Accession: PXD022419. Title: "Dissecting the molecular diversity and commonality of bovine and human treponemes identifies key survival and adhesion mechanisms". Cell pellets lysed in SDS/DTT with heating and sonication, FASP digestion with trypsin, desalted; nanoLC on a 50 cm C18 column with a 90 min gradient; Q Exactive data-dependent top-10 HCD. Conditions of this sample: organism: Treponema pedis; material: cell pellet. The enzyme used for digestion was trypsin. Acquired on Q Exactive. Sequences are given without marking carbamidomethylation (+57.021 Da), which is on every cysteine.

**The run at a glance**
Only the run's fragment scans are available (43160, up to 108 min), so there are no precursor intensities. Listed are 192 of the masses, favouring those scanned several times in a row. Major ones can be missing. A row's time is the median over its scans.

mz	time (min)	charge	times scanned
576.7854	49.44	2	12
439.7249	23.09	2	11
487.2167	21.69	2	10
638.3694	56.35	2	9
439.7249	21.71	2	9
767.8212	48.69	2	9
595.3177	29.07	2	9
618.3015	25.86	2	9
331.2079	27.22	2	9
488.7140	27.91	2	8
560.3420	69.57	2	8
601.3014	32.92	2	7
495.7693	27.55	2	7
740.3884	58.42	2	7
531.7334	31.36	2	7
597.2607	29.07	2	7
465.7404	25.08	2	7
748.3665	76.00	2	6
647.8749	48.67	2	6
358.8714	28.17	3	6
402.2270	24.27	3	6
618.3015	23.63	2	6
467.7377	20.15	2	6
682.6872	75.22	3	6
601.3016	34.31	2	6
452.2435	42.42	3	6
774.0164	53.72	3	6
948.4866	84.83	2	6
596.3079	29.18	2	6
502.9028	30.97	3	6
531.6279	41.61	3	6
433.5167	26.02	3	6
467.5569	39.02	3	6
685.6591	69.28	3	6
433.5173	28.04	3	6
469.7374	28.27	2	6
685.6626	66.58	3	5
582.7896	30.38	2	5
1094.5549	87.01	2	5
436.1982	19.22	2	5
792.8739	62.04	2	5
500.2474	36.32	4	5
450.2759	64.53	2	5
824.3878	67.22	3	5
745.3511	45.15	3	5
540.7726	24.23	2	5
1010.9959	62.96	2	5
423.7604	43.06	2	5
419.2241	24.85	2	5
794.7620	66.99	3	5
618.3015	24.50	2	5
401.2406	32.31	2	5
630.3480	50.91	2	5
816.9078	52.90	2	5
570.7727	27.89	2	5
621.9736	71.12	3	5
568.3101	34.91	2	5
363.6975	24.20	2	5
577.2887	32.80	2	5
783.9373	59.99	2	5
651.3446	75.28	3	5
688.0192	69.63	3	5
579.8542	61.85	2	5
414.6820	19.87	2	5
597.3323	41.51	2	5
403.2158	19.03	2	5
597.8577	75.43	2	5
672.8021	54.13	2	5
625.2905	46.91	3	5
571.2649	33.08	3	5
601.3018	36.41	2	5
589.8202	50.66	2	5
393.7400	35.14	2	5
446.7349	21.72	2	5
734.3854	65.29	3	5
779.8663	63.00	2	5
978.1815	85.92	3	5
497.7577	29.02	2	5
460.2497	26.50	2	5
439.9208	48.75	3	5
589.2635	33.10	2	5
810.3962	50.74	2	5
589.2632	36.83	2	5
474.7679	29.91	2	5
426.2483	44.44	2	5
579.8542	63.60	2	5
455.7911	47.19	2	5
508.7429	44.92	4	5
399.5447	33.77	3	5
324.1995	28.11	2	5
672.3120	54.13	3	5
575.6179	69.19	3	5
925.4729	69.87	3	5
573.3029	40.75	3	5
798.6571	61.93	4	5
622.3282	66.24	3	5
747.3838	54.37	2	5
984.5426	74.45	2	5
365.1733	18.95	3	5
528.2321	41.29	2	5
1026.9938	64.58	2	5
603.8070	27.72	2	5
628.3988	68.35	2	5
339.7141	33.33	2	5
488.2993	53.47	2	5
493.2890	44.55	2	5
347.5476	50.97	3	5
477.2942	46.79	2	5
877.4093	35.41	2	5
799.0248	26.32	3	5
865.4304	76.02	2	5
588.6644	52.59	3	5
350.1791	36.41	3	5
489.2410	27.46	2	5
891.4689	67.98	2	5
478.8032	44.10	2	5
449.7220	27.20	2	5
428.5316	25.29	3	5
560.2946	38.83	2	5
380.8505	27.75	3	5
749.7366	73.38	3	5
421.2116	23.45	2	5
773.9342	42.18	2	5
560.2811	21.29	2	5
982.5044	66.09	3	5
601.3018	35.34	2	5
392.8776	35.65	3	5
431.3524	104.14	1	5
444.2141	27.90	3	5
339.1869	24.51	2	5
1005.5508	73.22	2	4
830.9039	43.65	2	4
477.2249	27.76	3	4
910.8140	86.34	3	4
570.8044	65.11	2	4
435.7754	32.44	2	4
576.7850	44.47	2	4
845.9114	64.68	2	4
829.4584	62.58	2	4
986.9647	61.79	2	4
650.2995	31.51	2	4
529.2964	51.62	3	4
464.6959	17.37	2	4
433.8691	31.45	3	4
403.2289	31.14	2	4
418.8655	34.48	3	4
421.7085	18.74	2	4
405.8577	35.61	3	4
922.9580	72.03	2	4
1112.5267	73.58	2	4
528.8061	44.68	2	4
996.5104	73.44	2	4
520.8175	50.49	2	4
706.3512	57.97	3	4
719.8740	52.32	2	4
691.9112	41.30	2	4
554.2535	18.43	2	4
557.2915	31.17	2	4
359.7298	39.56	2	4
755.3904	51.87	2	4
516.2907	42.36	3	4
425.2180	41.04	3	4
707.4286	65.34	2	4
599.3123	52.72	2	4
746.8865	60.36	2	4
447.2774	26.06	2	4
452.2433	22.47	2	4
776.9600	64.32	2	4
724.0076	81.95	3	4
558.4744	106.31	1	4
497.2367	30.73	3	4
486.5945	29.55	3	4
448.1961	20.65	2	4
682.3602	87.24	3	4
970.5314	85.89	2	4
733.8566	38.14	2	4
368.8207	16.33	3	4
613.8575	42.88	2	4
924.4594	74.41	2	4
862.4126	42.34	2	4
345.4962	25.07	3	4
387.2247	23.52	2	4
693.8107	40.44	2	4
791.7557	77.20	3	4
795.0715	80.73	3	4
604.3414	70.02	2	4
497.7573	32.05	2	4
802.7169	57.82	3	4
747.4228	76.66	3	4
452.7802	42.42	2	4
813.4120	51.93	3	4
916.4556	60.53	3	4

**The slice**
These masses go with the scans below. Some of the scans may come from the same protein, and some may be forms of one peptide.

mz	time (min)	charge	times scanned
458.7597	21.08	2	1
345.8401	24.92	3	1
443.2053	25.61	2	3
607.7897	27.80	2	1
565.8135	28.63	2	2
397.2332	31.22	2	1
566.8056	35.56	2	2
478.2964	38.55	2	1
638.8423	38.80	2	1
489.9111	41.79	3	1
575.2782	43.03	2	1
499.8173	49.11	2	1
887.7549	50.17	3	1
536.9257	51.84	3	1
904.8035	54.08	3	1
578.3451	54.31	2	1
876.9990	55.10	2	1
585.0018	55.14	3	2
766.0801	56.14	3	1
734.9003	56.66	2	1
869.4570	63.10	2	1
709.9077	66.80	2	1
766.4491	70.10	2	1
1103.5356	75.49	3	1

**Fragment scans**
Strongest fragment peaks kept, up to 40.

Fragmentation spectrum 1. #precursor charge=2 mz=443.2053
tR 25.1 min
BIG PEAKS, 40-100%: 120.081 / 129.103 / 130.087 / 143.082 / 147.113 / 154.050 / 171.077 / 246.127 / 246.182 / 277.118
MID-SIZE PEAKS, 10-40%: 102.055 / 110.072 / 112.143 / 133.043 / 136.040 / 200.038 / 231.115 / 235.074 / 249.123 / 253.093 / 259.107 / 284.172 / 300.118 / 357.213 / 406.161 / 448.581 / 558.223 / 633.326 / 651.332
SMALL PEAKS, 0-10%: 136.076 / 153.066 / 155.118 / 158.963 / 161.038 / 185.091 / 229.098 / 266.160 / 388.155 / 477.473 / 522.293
Best hit: SM[+15.9949]EFEVK, 80%
Source protein: Carboxyl-terminal protease (TPE_1680, S5ZNK7, Treponema pedis), if the peptide is right
Peak annotations: imm E = 102.055; imm F = 120.081; y1-H2O = 129.103; y1-NH3 = 130.087; y1 = 147.113; b2-CH4SO = 171.077; b2 = 235.074; y2 = 246.182; b3-CH4SO = 300.118; y3-H2O = 357.213; EFE internal = 406.161; y4 = 522.293; y5-H2O = 633.326; y5 = 651.332

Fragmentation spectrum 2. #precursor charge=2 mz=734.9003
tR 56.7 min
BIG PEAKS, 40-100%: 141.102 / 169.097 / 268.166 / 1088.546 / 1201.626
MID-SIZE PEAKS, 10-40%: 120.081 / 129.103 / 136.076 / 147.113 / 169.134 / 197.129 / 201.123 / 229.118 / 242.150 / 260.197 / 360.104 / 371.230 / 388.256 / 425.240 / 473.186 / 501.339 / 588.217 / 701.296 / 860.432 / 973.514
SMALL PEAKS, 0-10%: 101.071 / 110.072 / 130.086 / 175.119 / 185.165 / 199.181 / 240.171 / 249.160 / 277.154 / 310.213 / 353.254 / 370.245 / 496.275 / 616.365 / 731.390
Best hit: APVIDIEDDIQLK, 99%
Source protein: Carboxyl-terminal protease (TPE_1680, S5ZNK7, Treponema pedis)
Peak annotations: imm Q = 101.071; y1-H2O = 129.103; y1-NH3 = 130.086; a2 = 141.102; y1 = 147.113; b2 = 169.097; PV-CO internal = 169.134; PV internal = 197.129; ID-CO internal = 201.123; ID internal = 229.118; a3 = 240.171; IQ internal = 242.150; y2 = 260.197; b3 = 268.166; PVI internal = 310.213; EDD internal = 360.104; y3-H2O = 370.245; y3-NH3 = 371.230; y3 = 388.256; PVID internal = 425.240; DIED internal = 473.186; b5 = 496.275; y4 = 501.339; y5 = 616.365; y6 = 731.390; y7 = 860.432; y8 = 973.514; y9 = 1088.546; y10 = 1201.626

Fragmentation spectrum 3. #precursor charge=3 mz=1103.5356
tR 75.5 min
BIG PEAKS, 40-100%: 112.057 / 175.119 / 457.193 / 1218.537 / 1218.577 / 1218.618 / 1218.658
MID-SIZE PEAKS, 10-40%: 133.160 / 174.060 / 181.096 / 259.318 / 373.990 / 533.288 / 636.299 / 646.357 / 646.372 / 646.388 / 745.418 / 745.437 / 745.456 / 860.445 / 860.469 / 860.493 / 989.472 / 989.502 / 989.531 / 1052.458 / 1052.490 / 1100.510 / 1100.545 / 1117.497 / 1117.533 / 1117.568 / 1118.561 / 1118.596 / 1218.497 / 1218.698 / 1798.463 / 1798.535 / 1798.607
Best hit: AGLQSGDYITEIDGTPTEEITQEDVLNMLR, 90%
Source protein: Carboxyl-terminal protease (TPE_1680, S5ZNK7, Treponema pedis)
Peak annotations: y1 = 175.119; PTEE internal = 457.193; y4 = 533.288; y5 = 646.372; y6 = 745.437; y7 = 860.469; y8 = 989.502; y9-NH3 = 1100.545; y9 = 1117.568; y10 = 1218.618

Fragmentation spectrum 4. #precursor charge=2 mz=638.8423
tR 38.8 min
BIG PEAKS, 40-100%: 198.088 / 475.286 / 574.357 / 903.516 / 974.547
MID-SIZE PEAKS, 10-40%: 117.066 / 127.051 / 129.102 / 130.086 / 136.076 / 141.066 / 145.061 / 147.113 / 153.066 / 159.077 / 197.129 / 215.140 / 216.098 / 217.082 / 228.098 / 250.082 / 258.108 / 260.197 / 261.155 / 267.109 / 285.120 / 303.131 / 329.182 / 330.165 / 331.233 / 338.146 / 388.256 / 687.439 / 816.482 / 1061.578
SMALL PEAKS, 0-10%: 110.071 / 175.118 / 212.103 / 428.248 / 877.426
Best hit: GSASASEIVSGALK, 99%
Source protein: Carboxyl-terminal protease (TPE_1680, S5ZNK7, Treponema pedis)
Peak annotations: a2 = 117.066; b2-H2O = 127.051; y1-H2O = 129.102; y1-NH3 = 130.086; SA-H2O internal = 141.066; b2 = 145.061; y1 = 147.113; SA internal = 159.077; b3-H2O = 198.088; b3 = 216.098; SE internal = 217.082; y2 = 260.197; b4-H2O = 285.120; b4 = 303.131; SGAL internal = 329.182; SEI internal = 330.165; y3 = 331.233; y4 = 388.256; y5 = 475.286; y6 = 574.357; y7 = 687.439; y8 = 816.482; y9 = 903.516; y10 = 974.547; y11 = 1061.578

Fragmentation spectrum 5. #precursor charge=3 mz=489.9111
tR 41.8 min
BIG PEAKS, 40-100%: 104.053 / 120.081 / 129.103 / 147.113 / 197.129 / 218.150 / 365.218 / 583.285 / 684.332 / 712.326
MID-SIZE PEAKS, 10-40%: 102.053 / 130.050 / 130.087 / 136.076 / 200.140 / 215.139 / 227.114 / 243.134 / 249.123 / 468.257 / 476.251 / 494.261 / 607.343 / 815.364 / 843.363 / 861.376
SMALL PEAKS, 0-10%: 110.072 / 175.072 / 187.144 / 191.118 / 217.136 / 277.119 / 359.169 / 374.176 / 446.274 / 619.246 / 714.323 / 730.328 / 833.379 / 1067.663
Best hit: ELSRDEMLEFAK, 99%
Source protein: Carboxyl-terminal protease (TPE_1680, S5ZNK7, Treponema pedis)
Peak annotations: a1 = 102.053; imm M = 104.053; imm F = 120.081; y1-H2O = 129.103; y1-NH3 = 130.087; y1 = 147.113; y2-H2O = 200.140; a2 = 215.139; y2 = 218.150; b2 = 243.134; EF-CO internal = 249.123; EF internal = 277.119; SRD internal = 359.169; y3 = 365.218; EML internal = 374.176; b4-H2O = 468.257; y4-H2O = 476.251; y4 = 494.261; b5-H2O = 583.285; y5 = 607.343; b6-H2O = 712.326; a7 = 833.379; b7-H2O = 843.363; b7 = 861.376

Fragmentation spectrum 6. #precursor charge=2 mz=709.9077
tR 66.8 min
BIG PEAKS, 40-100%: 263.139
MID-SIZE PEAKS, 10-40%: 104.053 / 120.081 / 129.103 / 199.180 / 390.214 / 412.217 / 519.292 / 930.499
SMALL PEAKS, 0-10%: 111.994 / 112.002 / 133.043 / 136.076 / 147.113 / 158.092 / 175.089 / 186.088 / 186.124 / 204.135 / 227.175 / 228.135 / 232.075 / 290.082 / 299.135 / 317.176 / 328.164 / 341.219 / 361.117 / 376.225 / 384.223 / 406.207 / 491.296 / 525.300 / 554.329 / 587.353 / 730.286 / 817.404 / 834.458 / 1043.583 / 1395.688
Best hit: KYNIPSNLILPF, 99%
Source protein: Carboxyl-terminal protease (TPE_1680, S5ZNK7, Treponema pedis)
Peak annotations: imm F = 120.081; imm Y = 136.076; LI-CO internal = 199.180; LI internal = 227.175; NI internal = 228.135; y2 = 263.139; PSN internal = 299.135; NLI internal = 341.219; y3 = 376.225; b3 = 406.207; NIPS internal = 412.217; a4 = 491.296; b4 = 519.292; PSNLI internal = 525.300; b7 = 817.404; b8 = 930.499; b9 = 1043.583

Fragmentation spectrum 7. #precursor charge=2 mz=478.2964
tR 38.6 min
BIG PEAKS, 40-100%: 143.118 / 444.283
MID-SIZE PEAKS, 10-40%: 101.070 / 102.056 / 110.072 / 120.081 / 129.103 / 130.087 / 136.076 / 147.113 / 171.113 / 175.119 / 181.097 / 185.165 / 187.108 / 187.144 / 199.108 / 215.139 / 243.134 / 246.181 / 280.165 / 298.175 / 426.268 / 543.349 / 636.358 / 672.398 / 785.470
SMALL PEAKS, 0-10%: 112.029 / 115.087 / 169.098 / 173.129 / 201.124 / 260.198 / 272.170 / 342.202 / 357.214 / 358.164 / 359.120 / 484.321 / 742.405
Best hit: AVIEVPTVK, 99%
Source protein: Carboxyl-terminal protease (TPE_1680, S5ZNK7, Treponema pedis)
Peak annotations: imm E = 102.056; y1-H2O = 129.103; y1-NH3 = 130.087; a2 = 143.118; y1 = 147.113; b2 = 171.113; TV-CO internal = 173.129; PT-H2O internal = 181.097; PT internal = 199.108; TV internal = 201.124; IE-CO internal = 215.139; IE internal = 243.134; y2 = 246.181; VPT-H2O internal = 280.165; VPT internal = 298.175; VIE internal = 342.202; y4-H2O = 426.268; y4 = 444.283; y5 = 543.349; y6 = 672.398; y7 = 785.470

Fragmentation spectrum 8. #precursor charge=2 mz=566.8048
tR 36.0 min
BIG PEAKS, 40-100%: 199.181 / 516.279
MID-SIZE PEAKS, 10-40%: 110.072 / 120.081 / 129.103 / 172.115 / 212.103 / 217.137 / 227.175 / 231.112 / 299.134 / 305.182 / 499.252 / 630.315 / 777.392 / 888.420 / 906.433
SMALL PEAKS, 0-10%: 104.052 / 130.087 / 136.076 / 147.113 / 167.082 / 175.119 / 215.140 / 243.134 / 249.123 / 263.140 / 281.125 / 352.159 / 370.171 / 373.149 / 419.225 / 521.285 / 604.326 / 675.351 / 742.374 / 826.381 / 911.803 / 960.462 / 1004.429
Best hit: LIEFNPNSAK, 99%
Source protein: Carboxyl-terminal protease (TPE_1680, S5ZNK7, Treponema pedis)
Peak annotations: imm F = 120.081; y1-H2O = 129.103; y1-NH3 = 130.087; y1 = 147.113; a2 = 199.181; NP internal = 212.103; IE-CO internal = 215.140; b2 = 227.175; IE internal = 243.134; PNS-H2O internal = 281.125; PNS internal = 299.134; y3 = 305.182; PNSA internal = 370.171; y4 = 419.225; y5-NH3 = 499.252; y5 = 516.279; y6 = 630.315; y7 = 777.392; y8-H2O = 888.420; y8 = 906.433

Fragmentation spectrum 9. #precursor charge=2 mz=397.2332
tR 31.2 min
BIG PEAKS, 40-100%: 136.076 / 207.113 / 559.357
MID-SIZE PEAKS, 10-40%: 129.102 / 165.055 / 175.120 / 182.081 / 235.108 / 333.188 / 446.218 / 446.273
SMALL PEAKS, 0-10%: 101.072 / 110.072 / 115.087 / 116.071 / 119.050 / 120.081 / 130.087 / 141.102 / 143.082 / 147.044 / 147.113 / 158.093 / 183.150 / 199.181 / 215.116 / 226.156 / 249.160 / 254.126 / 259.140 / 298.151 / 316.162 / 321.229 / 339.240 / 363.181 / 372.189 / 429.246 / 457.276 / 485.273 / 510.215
Best hit: AYLIGTR, 90%
Source protein: Carboxyl-terminal protease (TPE_1680, S5ZNK7, Treponema pedis)
Peak annotations: imm Y = 136.076; y1-NH3 = 158.093; y1 = 175.120; a2 = 207.113; b2 = 235.108; y2-NH3 = 259.140; y3-NH3 = 316.162; y3 = 333.188; y4-NH3 = 429.246; y4 = 446.273; y5 = 559.357

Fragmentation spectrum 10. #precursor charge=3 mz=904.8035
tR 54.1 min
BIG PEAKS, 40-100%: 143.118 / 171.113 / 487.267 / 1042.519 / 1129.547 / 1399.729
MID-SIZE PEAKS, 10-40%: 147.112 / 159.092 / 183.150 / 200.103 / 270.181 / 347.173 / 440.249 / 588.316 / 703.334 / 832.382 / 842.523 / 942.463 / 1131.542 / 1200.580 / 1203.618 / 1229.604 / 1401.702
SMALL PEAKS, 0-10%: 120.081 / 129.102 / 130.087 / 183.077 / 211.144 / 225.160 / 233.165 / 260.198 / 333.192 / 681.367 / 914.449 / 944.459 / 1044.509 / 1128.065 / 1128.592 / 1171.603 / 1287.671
Best hit: AVVSTPERPAYVEIASPIEDTPGWK, 99%
Source protein: Carboxyl-terminal protease (TPE_1680, S5ZNK7, Treponema pedis)
Peak annotations: y1-H2O = 129.102; y1-NH3 = 130.087; a2 = 143.118; y1 = 147.112; imm W = 159.092; b2 = 171.113; PI-CO internal = 183.150; PI internal = 211.144; b3 = 270.181; y2 = 333.192; b5-H2O = 440.249; y4 = 487.267; y5 = 588.316; y6 = 703.334; y7 = 832.382; y9 = 1042.519; y20^2+ = 1128.065; y10 = 1129.547; b11 = 1171.603; y11 = 1200.580; b13 = 1399.729

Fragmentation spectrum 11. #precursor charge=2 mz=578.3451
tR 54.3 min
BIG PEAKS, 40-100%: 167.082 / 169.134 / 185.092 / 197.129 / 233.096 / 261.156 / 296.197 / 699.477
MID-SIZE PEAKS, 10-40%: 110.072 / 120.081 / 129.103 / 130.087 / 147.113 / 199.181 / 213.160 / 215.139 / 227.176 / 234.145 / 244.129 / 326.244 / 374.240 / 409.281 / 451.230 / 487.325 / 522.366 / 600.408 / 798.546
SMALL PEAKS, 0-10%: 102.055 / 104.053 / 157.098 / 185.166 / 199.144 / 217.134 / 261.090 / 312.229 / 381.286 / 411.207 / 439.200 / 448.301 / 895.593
Best hit: EMPVVILINK, 99%
Source protein: Carboxyl-terminal protease (TPE_1680, S5ZNK7, Treponema pedis)
Peak annotations: a1 = 102.055; imm M = 104.053; y1-H2O = 129.103; y1-NH3 = 130.087; y1 = 147.113; a2 = 233.096; y2-NH3 = 244.129; b2 = 261.090; y2 = 261.156; PVV internal = 296.197; VVI internal = 312.229; VIL internal = 326.244; y3 = 374.240; PVVI internal = 409.281; b4-H2O = 439.200; y8^2+ = 448.301; y4 = 487.325; PVVIL internal = 522.366; y5 = 600.408; y6 = 699.477; y7 = 798.546; y8 = 895.593

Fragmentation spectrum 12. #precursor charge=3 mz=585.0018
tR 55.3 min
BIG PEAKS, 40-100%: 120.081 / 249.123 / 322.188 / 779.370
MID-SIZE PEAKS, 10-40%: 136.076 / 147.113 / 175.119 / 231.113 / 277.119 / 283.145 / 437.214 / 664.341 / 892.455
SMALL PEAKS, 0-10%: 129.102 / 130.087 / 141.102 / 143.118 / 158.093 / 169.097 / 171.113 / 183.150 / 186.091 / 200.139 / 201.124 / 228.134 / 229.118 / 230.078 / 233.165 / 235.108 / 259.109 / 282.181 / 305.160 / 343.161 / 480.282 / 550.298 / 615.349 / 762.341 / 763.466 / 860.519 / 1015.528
Best hit: GLVQNIIPLTQNESVK, 60%
Source protein: Carboxyl-terminal protease (TPE_1680, S5ZNK7, Treponema pedis), if the peptide is right
Peak annotations: y1-H2O = 129.102; y1-NH3 = 130.087; a2 = 143.118; y1 = 147.113; b2 = 171.113; y9 = 1015.528

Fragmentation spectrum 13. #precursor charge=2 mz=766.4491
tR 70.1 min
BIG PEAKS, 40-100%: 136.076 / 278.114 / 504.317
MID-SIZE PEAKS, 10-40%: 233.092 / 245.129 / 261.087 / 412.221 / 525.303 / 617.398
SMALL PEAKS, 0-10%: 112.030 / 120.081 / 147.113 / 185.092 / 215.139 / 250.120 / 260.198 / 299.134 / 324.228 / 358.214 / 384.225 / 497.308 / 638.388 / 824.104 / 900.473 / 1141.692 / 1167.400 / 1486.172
Best hit: YNIPSNLILPFIK, 99%
Source protein: Carboxyl-terminal protease (TPE_1680, S5ZNK7, Treponema pedis)
Peak annotations: imm F = 120.081; imm Y = 136.076; y1 = 147.113; PS internal = 185.092; PF internal = 245.129; a2 = 250.120; y2 = 260.198; b2-NH3 = 261.087; b2 = 278.114; PSN internal = 299.134; ILP internal = 324.228; LPF internal = 358.214; NIPS internal = 412.221; y4 = 504.317; PSNLI internal = 525.303; y5 = 617.398; PSNLIL internal = 638.388; y10 = 1141.692

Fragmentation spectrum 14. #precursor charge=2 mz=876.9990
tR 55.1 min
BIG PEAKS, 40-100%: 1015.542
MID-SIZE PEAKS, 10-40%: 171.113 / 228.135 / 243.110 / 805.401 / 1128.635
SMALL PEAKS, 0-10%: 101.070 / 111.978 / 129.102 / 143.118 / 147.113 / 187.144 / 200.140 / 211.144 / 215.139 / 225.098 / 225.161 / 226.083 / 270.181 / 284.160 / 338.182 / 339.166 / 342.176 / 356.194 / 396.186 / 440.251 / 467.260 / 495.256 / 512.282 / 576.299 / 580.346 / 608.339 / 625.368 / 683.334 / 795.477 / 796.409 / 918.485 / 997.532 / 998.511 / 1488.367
Best hit: GLVQNIIPLTQNESVK, 99%
Source protein: Carboxyl-terminal protease (TPE_1680, S5ZNK7, Treponema pedis)
Peak annotations: imm Q = 101.070; y1-H2O = 129.102; a2 = 143.118; y1 = 147.113; b2 = 171.113; LT-CO internal = 187.144; VQ-CO internal = 200.140; IP internal = 211.144; LT internal = 215.139; VQ internal = 228.135; QN internal = 243.110; b3 = 270.181; VQN internal = 342.176; QNI internal = 356.194; PLTQ internal = 440.251; b5-NH3 = 495.256; b5 = 512.282; y5 = 576.299; b6-NH3 = 608.339; b6 = 625.368; PLTQNE internal = 683.334; y7 = 805.401; y8 = 918.485; y9-H2O = 997.532; y9-NH3 = 998.511; y9 = 1015.542; y10 = 1128.635

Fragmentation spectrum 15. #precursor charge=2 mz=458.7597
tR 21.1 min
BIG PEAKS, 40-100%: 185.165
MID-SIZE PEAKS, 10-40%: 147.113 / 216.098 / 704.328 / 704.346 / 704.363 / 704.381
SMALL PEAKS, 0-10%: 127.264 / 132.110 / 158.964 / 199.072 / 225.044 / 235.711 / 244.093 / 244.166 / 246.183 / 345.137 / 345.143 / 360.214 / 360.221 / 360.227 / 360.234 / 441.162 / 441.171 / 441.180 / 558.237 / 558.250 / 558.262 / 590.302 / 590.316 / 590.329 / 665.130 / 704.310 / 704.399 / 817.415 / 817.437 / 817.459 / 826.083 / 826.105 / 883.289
Best hit: VLNTENVK, 99%
Source protein: Carboxyl-terminal protease (TPE_1680, S5ZNK7, Treponema pedis)
Peak annotations: y1 = 147.113; a2 = 185.165; NT internal = 216.098; EN internal = 244.093; y2 = 246.183; NTE internal = 345.143; y3 = 360.227; y5 = 590.316; y6 = 704.363; y7 = 817.437

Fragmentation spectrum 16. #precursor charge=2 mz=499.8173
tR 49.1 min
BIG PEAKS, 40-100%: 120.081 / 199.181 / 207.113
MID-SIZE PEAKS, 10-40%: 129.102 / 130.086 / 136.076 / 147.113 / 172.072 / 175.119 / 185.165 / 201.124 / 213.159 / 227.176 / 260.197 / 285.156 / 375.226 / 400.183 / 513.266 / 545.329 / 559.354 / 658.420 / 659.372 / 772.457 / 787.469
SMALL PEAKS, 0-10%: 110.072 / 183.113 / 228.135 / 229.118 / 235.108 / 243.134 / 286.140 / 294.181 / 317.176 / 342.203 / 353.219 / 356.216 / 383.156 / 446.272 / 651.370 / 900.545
Best hit: ILINGIDIK, 99%
Source protein: ABC transporter ATP-binding protein/peptidase (TPE_1137, S5ZZF3, Treponema pedis)
Peak annotations: y1-H2O = 129.102; y1-NH3 = 130.086; y1 = 147.113; a2 = 199.181; b2 = 227.176; y2 = 260.197; ING internal = 285.156; GID internal = 286.140; IDI internal = 342.203; y3 = 375.226; NGID internal = 400.183; y5 = 545.329; y6 = 659.372; y7 = 772.457

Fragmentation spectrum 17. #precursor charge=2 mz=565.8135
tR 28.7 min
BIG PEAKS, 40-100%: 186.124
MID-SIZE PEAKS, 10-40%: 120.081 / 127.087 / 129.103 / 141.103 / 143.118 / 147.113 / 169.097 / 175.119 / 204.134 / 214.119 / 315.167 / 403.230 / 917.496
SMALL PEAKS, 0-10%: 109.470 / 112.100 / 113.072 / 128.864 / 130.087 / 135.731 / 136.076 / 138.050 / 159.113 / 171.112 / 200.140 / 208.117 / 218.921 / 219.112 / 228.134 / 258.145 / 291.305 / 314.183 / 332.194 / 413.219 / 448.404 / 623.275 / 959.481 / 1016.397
Best hit: NVSSINIAQGK, 99%
Source protein: Flagellar protein (TPE_0602, S5ZYH4, Treponema pedis)
Peak annotations: y1-H2O = 129.103; y1-NH3 = 130.087; y1 = 147.113; a2 = 186.124; IN-CO internal = 200.140; y2 = 204.134; b2 = 214.119; IN internal = 228.134; y3-H2O = 314.183; y3-NH3 = 315.167; y3 = 332.194; y4 = 403.230

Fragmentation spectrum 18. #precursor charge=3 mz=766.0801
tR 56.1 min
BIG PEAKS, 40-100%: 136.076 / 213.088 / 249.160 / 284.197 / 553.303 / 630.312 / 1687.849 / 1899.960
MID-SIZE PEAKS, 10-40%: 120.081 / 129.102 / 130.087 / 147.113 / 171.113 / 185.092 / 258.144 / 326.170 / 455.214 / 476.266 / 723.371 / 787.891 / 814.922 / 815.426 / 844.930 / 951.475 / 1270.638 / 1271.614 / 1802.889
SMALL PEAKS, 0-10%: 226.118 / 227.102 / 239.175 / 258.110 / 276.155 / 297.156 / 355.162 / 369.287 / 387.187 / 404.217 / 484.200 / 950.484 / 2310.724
Best hit: LGILPDLEVSRPQFTPEQEK, 99%
Source protein: Carboxyl-terminal protease (TPE_1680, S5ZNK7, Treponema pedis)
Peak annotations: imm F = 120.081; y1-H2O = 129.102; y1-NH3 = 130.087; y1 = 147.113; b2 = 171.113; PD-CO internal = 185.092; PD internal = 213.088; PQ internal = 226.118; PE internal = 227.102; EQ internal = 258.110; y2-H2O = 258.144; y2 = 276.155; b3 = 284.197; LPD internal = 326.170; PEQ internal = 355.162; y3-NH3 = 387.187; y3 = 404.217; PDLE internal = 455.214; PEQE internal = 484.200; y5 = 630.312; y12^2+ = 723.371; y13^2+ = 787.891; y16^2+ = 950.484; y14 = 1687.849; y15 = 1802.889; y16 = 1899.960

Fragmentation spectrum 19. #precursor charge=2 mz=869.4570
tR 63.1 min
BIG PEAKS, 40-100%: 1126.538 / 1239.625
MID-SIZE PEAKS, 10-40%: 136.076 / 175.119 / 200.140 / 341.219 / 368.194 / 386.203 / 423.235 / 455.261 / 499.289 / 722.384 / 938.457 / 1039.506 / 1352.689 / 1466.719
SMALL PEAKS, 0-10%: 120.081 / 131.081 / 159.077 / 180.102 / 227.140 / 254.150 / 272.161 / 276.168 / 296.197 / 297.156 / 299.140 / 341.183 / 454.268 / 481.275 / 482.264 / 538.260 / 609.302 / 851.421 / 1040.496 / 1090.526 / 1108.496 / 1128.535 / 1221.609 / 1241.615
Best hit: SAINLLSTSEIADFTR, 99%
Source protein: Carboxyl-terminal protease (TPE_1680, S5ZNK7, Treponema pedis)
Peak annotations: imm F = 120.081; a2 = 131.081; b2 = 159.077; y1 = 175.119; b3-H2O = 254.150; b3 = 272.161; y2 = 276.168; INL internal = 341.219; b4-H2O = 368.194; b4 = 386.203; y3 = 423.235; b5-H2O = 481.275; b5-NH3 = 482.264; b5 = 499.289; y4 = 538.260; y5 = 609.302; y6 = 722.384; y7 = 851.421; y8 = 938.457; y9 = 1039.506; y10 = 1126.538; y11-H2O = 1221.609; y11 = 1239.625

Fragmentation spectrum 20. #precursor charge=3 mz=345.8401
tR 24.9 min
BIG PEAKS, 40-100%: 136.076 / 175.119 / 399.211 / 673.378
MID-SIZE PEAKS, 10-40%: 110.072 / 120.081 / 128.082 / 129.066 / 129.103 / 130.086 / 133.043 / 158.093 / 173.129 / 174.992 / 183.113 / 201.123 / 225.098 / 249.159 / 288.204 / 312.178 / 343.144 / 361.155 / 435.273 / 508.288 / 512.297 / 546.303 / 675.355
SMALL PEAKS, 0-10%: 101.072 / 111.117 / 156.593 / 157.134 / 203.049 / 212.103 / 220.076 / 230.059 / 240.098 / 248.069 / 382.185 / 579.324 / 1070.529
Best hit: CSIYISHR, 99%
Source protein: ABC transporter ATP-binding protein/peptidase (TPE_1137, S5ZZF3, Treponema pedis)
Peak annotations: imm H = 110.072; a1 = 133.043; imm Y = 136.076; y2^2+ = 156.593; y1-NH3 = 158.093; SI-CO internal = 173.129; y1 = 175.119; SI-H2O internal = 183.113; SI internal = 201.123; a2 = 220.076; SH internal = 225.098; b2-H2O = 230.059; b2 = 248.069; y2 = 312.178; b3-H2O = 343.144; b3 = 361.155; y3-NH3 = 382.185; y3 = 399.211; y4 = 512.297; y5 = 675.355

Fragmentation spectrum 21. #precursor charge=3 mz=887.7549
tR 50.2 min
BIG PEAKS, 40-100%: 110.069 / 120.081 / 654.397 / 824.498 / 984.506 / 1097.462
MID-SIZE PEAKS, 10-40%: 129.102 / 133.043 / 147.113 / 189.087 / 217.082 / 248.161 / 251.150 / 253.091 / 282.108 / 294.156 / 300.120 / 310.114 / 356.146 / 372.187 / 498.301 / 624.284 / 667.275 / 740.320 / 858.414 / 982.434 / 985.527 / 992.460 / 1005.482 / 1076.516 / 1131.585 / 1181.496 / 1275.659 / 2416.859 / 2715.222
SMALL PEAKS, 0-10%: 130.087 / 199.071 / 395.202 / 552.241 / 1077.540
Best hit: no peptide assigned

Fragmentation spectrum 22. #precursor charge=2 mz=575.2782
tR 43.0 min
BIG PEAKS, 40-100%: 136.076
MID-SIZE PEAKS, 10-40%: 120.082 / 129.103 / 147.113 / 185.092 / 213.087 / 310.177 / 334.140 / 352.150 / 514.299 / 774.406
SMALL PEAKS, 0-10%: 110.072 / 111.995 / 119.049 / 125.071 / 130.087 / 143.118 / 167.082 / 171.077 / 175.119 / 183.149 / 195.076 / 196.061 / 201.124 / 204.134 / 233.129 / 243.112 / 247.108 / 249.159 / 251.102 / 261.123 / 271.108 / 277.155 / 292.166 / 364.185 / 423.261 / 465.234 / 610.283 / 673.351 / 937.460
Best hit: DPYTSYIYK, 99%
Source protein: Carboxyl-terminal protease (TPE_1680, S5ZNK7, Treponema pedis)
Peak annotations: y1-H2O = 129.103; y1-NH3 = 130.087; imm Y = 136.076; y1 = 147.113; a2 = 185.092; b2-H2O = 195.076; b2 = 213.087; PY-CO internal = 233.129; YI-CO internal = 249.159; SY internal = 251.102; PY internal = 261.123; YI internal = 277.155; y2-H2O = 292.166; y2 = 310.177; YTS-H2O internal = 334.140; YTS internal = 352.150; SYI internal = 364.185; y3 = 423.261; TSYI internal = 465.234; y5 = 673.351; y6 = 774.406; y7 = 937.460

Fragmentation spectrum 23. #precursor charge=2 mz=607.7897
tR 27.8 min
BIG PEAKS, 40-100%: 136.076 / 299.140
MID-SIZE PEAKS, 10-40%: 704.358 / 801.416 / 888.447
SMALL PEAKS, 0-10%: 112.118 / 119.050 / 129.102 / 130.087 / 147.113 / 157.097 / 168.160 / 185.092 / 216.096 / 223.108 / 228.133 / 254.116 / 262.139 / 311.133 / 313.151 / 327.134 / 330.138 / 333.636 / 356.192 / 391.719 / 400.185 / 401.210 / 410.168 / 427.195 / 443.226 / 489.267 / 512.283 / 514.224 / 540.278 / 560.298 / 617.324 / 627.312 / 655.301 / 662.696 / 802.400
Best hit: YYSPSGANIDK, 99%
Source protein: Carboxyl-terminal protease (TPE_1680, S5ZNK7, Treponema pedis)
Peak annotations: y1-H2O = 129.102; y1-NH3 = 130.087; imm Y = 136.076; y1 = 147.113; SP-CO internal = 157.097; SP internal = 185.092; SGA internal = 216.096; NI internal = 228.133; y2 = 262.139; a2 = 299.140; PSGA internal = 313.151; b2 = 327.134; SGAN internal = 330.138; GANI internal = 356.192; y8^2+ = 401.210; PSGAN internal = 427.195; y4 = 489.267; PSGANI internal = 540.278; y5 = 560.298; y6 = 617.324; y7 = 704.358; y8 = 801.416; y9 = 888.447

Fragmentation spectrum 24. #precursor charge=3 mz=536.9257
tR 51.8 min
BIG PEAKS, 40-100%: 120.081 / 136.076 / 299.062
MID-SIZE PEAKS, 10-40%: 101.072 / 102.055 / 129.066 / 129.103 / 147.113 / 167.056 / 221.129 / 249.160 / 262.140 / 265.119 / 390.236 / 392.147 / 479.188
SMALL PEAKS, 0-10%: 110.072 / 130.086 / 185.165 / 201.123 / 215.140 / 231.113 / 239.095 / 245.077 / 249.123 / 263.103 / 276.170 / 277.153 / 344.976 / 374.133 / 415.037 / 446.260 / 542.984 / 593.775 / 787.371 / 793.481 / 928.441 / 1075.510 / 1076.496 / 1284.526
Best hit: IYEQFDEFFKDK, 99%
Source protein: ABC transporter ATP-binding protein/peptidase (TPE_1137, S5ZZF3, Treponema pedis)
Peak annotations: imm Q = 101.072; imm E = 102.055; imm F = 120.081; y1-H2O = 129.103; y1-NH3 = 130.086; imm Y = 136.076; y1 = 147.113; DE internal = 245.077; a2 = 249.160; y2 = 262.140; FD internal = 263.103; FK internal = 276.170; b2 = 277.153; FDE-H2O internal = 374.133; y3 = 390.236; FDE internal = 392.147; y9-NH3^2+ = 593.775; y7 = 928.441; y8 = 1075.510

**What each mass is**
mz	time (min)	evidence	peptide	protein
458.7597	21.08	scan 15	VLNTENVK	Carboxyl-terminal protease (S5ZNK7)
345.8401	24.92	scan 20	CSIYISHR	ABC transporter ATP-binding protein/peptidase (S5ZZF3)
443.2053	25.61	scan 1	SM[+15.9949]EFEVK (uncertain)	Carboxyl-terminal protease (S5ZNK7), if the peptide is right
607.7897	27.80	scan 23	YYSPSGANIDK	Carboxyl-terminal protease (S5ZNK7)
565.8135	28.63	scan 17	NVSSINIAQGK	Flagellar protein (S5ZYH4)
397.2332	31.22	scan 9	AYLIGTR	Carboxyl-terminal protease (S5ZNK7)
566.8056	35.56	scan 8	LIEFNPNSAK	Carboxyl-terminal protease (S5ZNK7)
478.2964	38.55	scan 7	AVIEVPTVK	Carboxyl-terminal protease (S5ZNK7)
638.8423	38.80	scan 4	GSASASEIVSGALK	Carboxyl-terminal protease (S5ZNK7)
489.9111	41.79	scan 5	ELSRDEMLEFAK	Carboxyl-terminal protease (S5ZNK7)
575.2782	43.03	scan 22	DPYTSYIYK	Carboxyl-terminal protease (S5ZNK7)
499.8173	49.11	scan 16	ILINGIDIK	ABC transporter ATP-binding protein/peptidase (S5ZZF3)
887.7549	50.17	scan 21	unknown	-
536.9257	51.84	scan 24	IYEQFDEFFKDK	ABC transporter ATP-binding protein/peptidase (S5ZZF3)
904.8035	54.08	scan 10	AVVSTPERPAYVEIASPIEDTPGWK	Carboxyl-terminal protease (S5ZNK7)
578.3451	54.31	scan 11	EMPVVILINK	Carboxyl-terminal protease (S5ZNK7)
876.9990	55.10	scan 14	GLVQNIIPLTQNESVK	Carboxyl-terminal protease (S5ZNK7)
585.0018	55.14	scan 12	GLVQNIIPLTQNESVK (uncertain)	Carboxyl-terminal protease (S5ZNK7), if the peptide is right
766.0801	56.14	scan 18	LGILPDLEVSRPQFTPEQEK	Carboxyl-terminal protease (S5ZNK7)
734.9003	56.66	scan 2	APVIDIEDDIQLK	Carboxyl-terminal protease (S5ZNK7)
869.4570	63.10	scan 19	SAINLLSTSEIADFTR	Carboxyl-terminal protease (S5ZNK7)
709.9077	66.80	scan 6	KYNIPSNLILPF	Carboxyl-terminal protease (S5ZNK7)
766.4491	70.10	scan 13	YNIPSNLILPFIK	Carboxyl-terminal protease (S5ZNK7)
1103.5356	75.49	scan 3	AGLQSGDYITEIDGTPTEEITQEDVLNMLR	Carboxyl-terminal protease (S5ZNK7)

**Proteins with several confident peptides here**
- Scans 2, 3, 4, 5, 6, 7, 8, 9, 10, 11, 13, 14, 15, 18, 19, 22 and 23: 17 peptides of Carboxyl-terminal protease (TPE_1680, S5ZNK7, Treponema pedis). These scans cover residues 81-89, 115-169, 195-203, 216-225, 296-319, 324-330, 335-350, 356-402, 406-417, 422-435, 444-456 and 461-468 of its 498 residues. Scans 1 and 12 may belong here too.
- Scans 16, 20 and 24: 3 peptides of ABC transporter ATP-binding protein/peptidase (TPE_1137, S5ZZF3, Treponema pedis). These scans cover residues 338-346 and 462-481 of its 527 residues.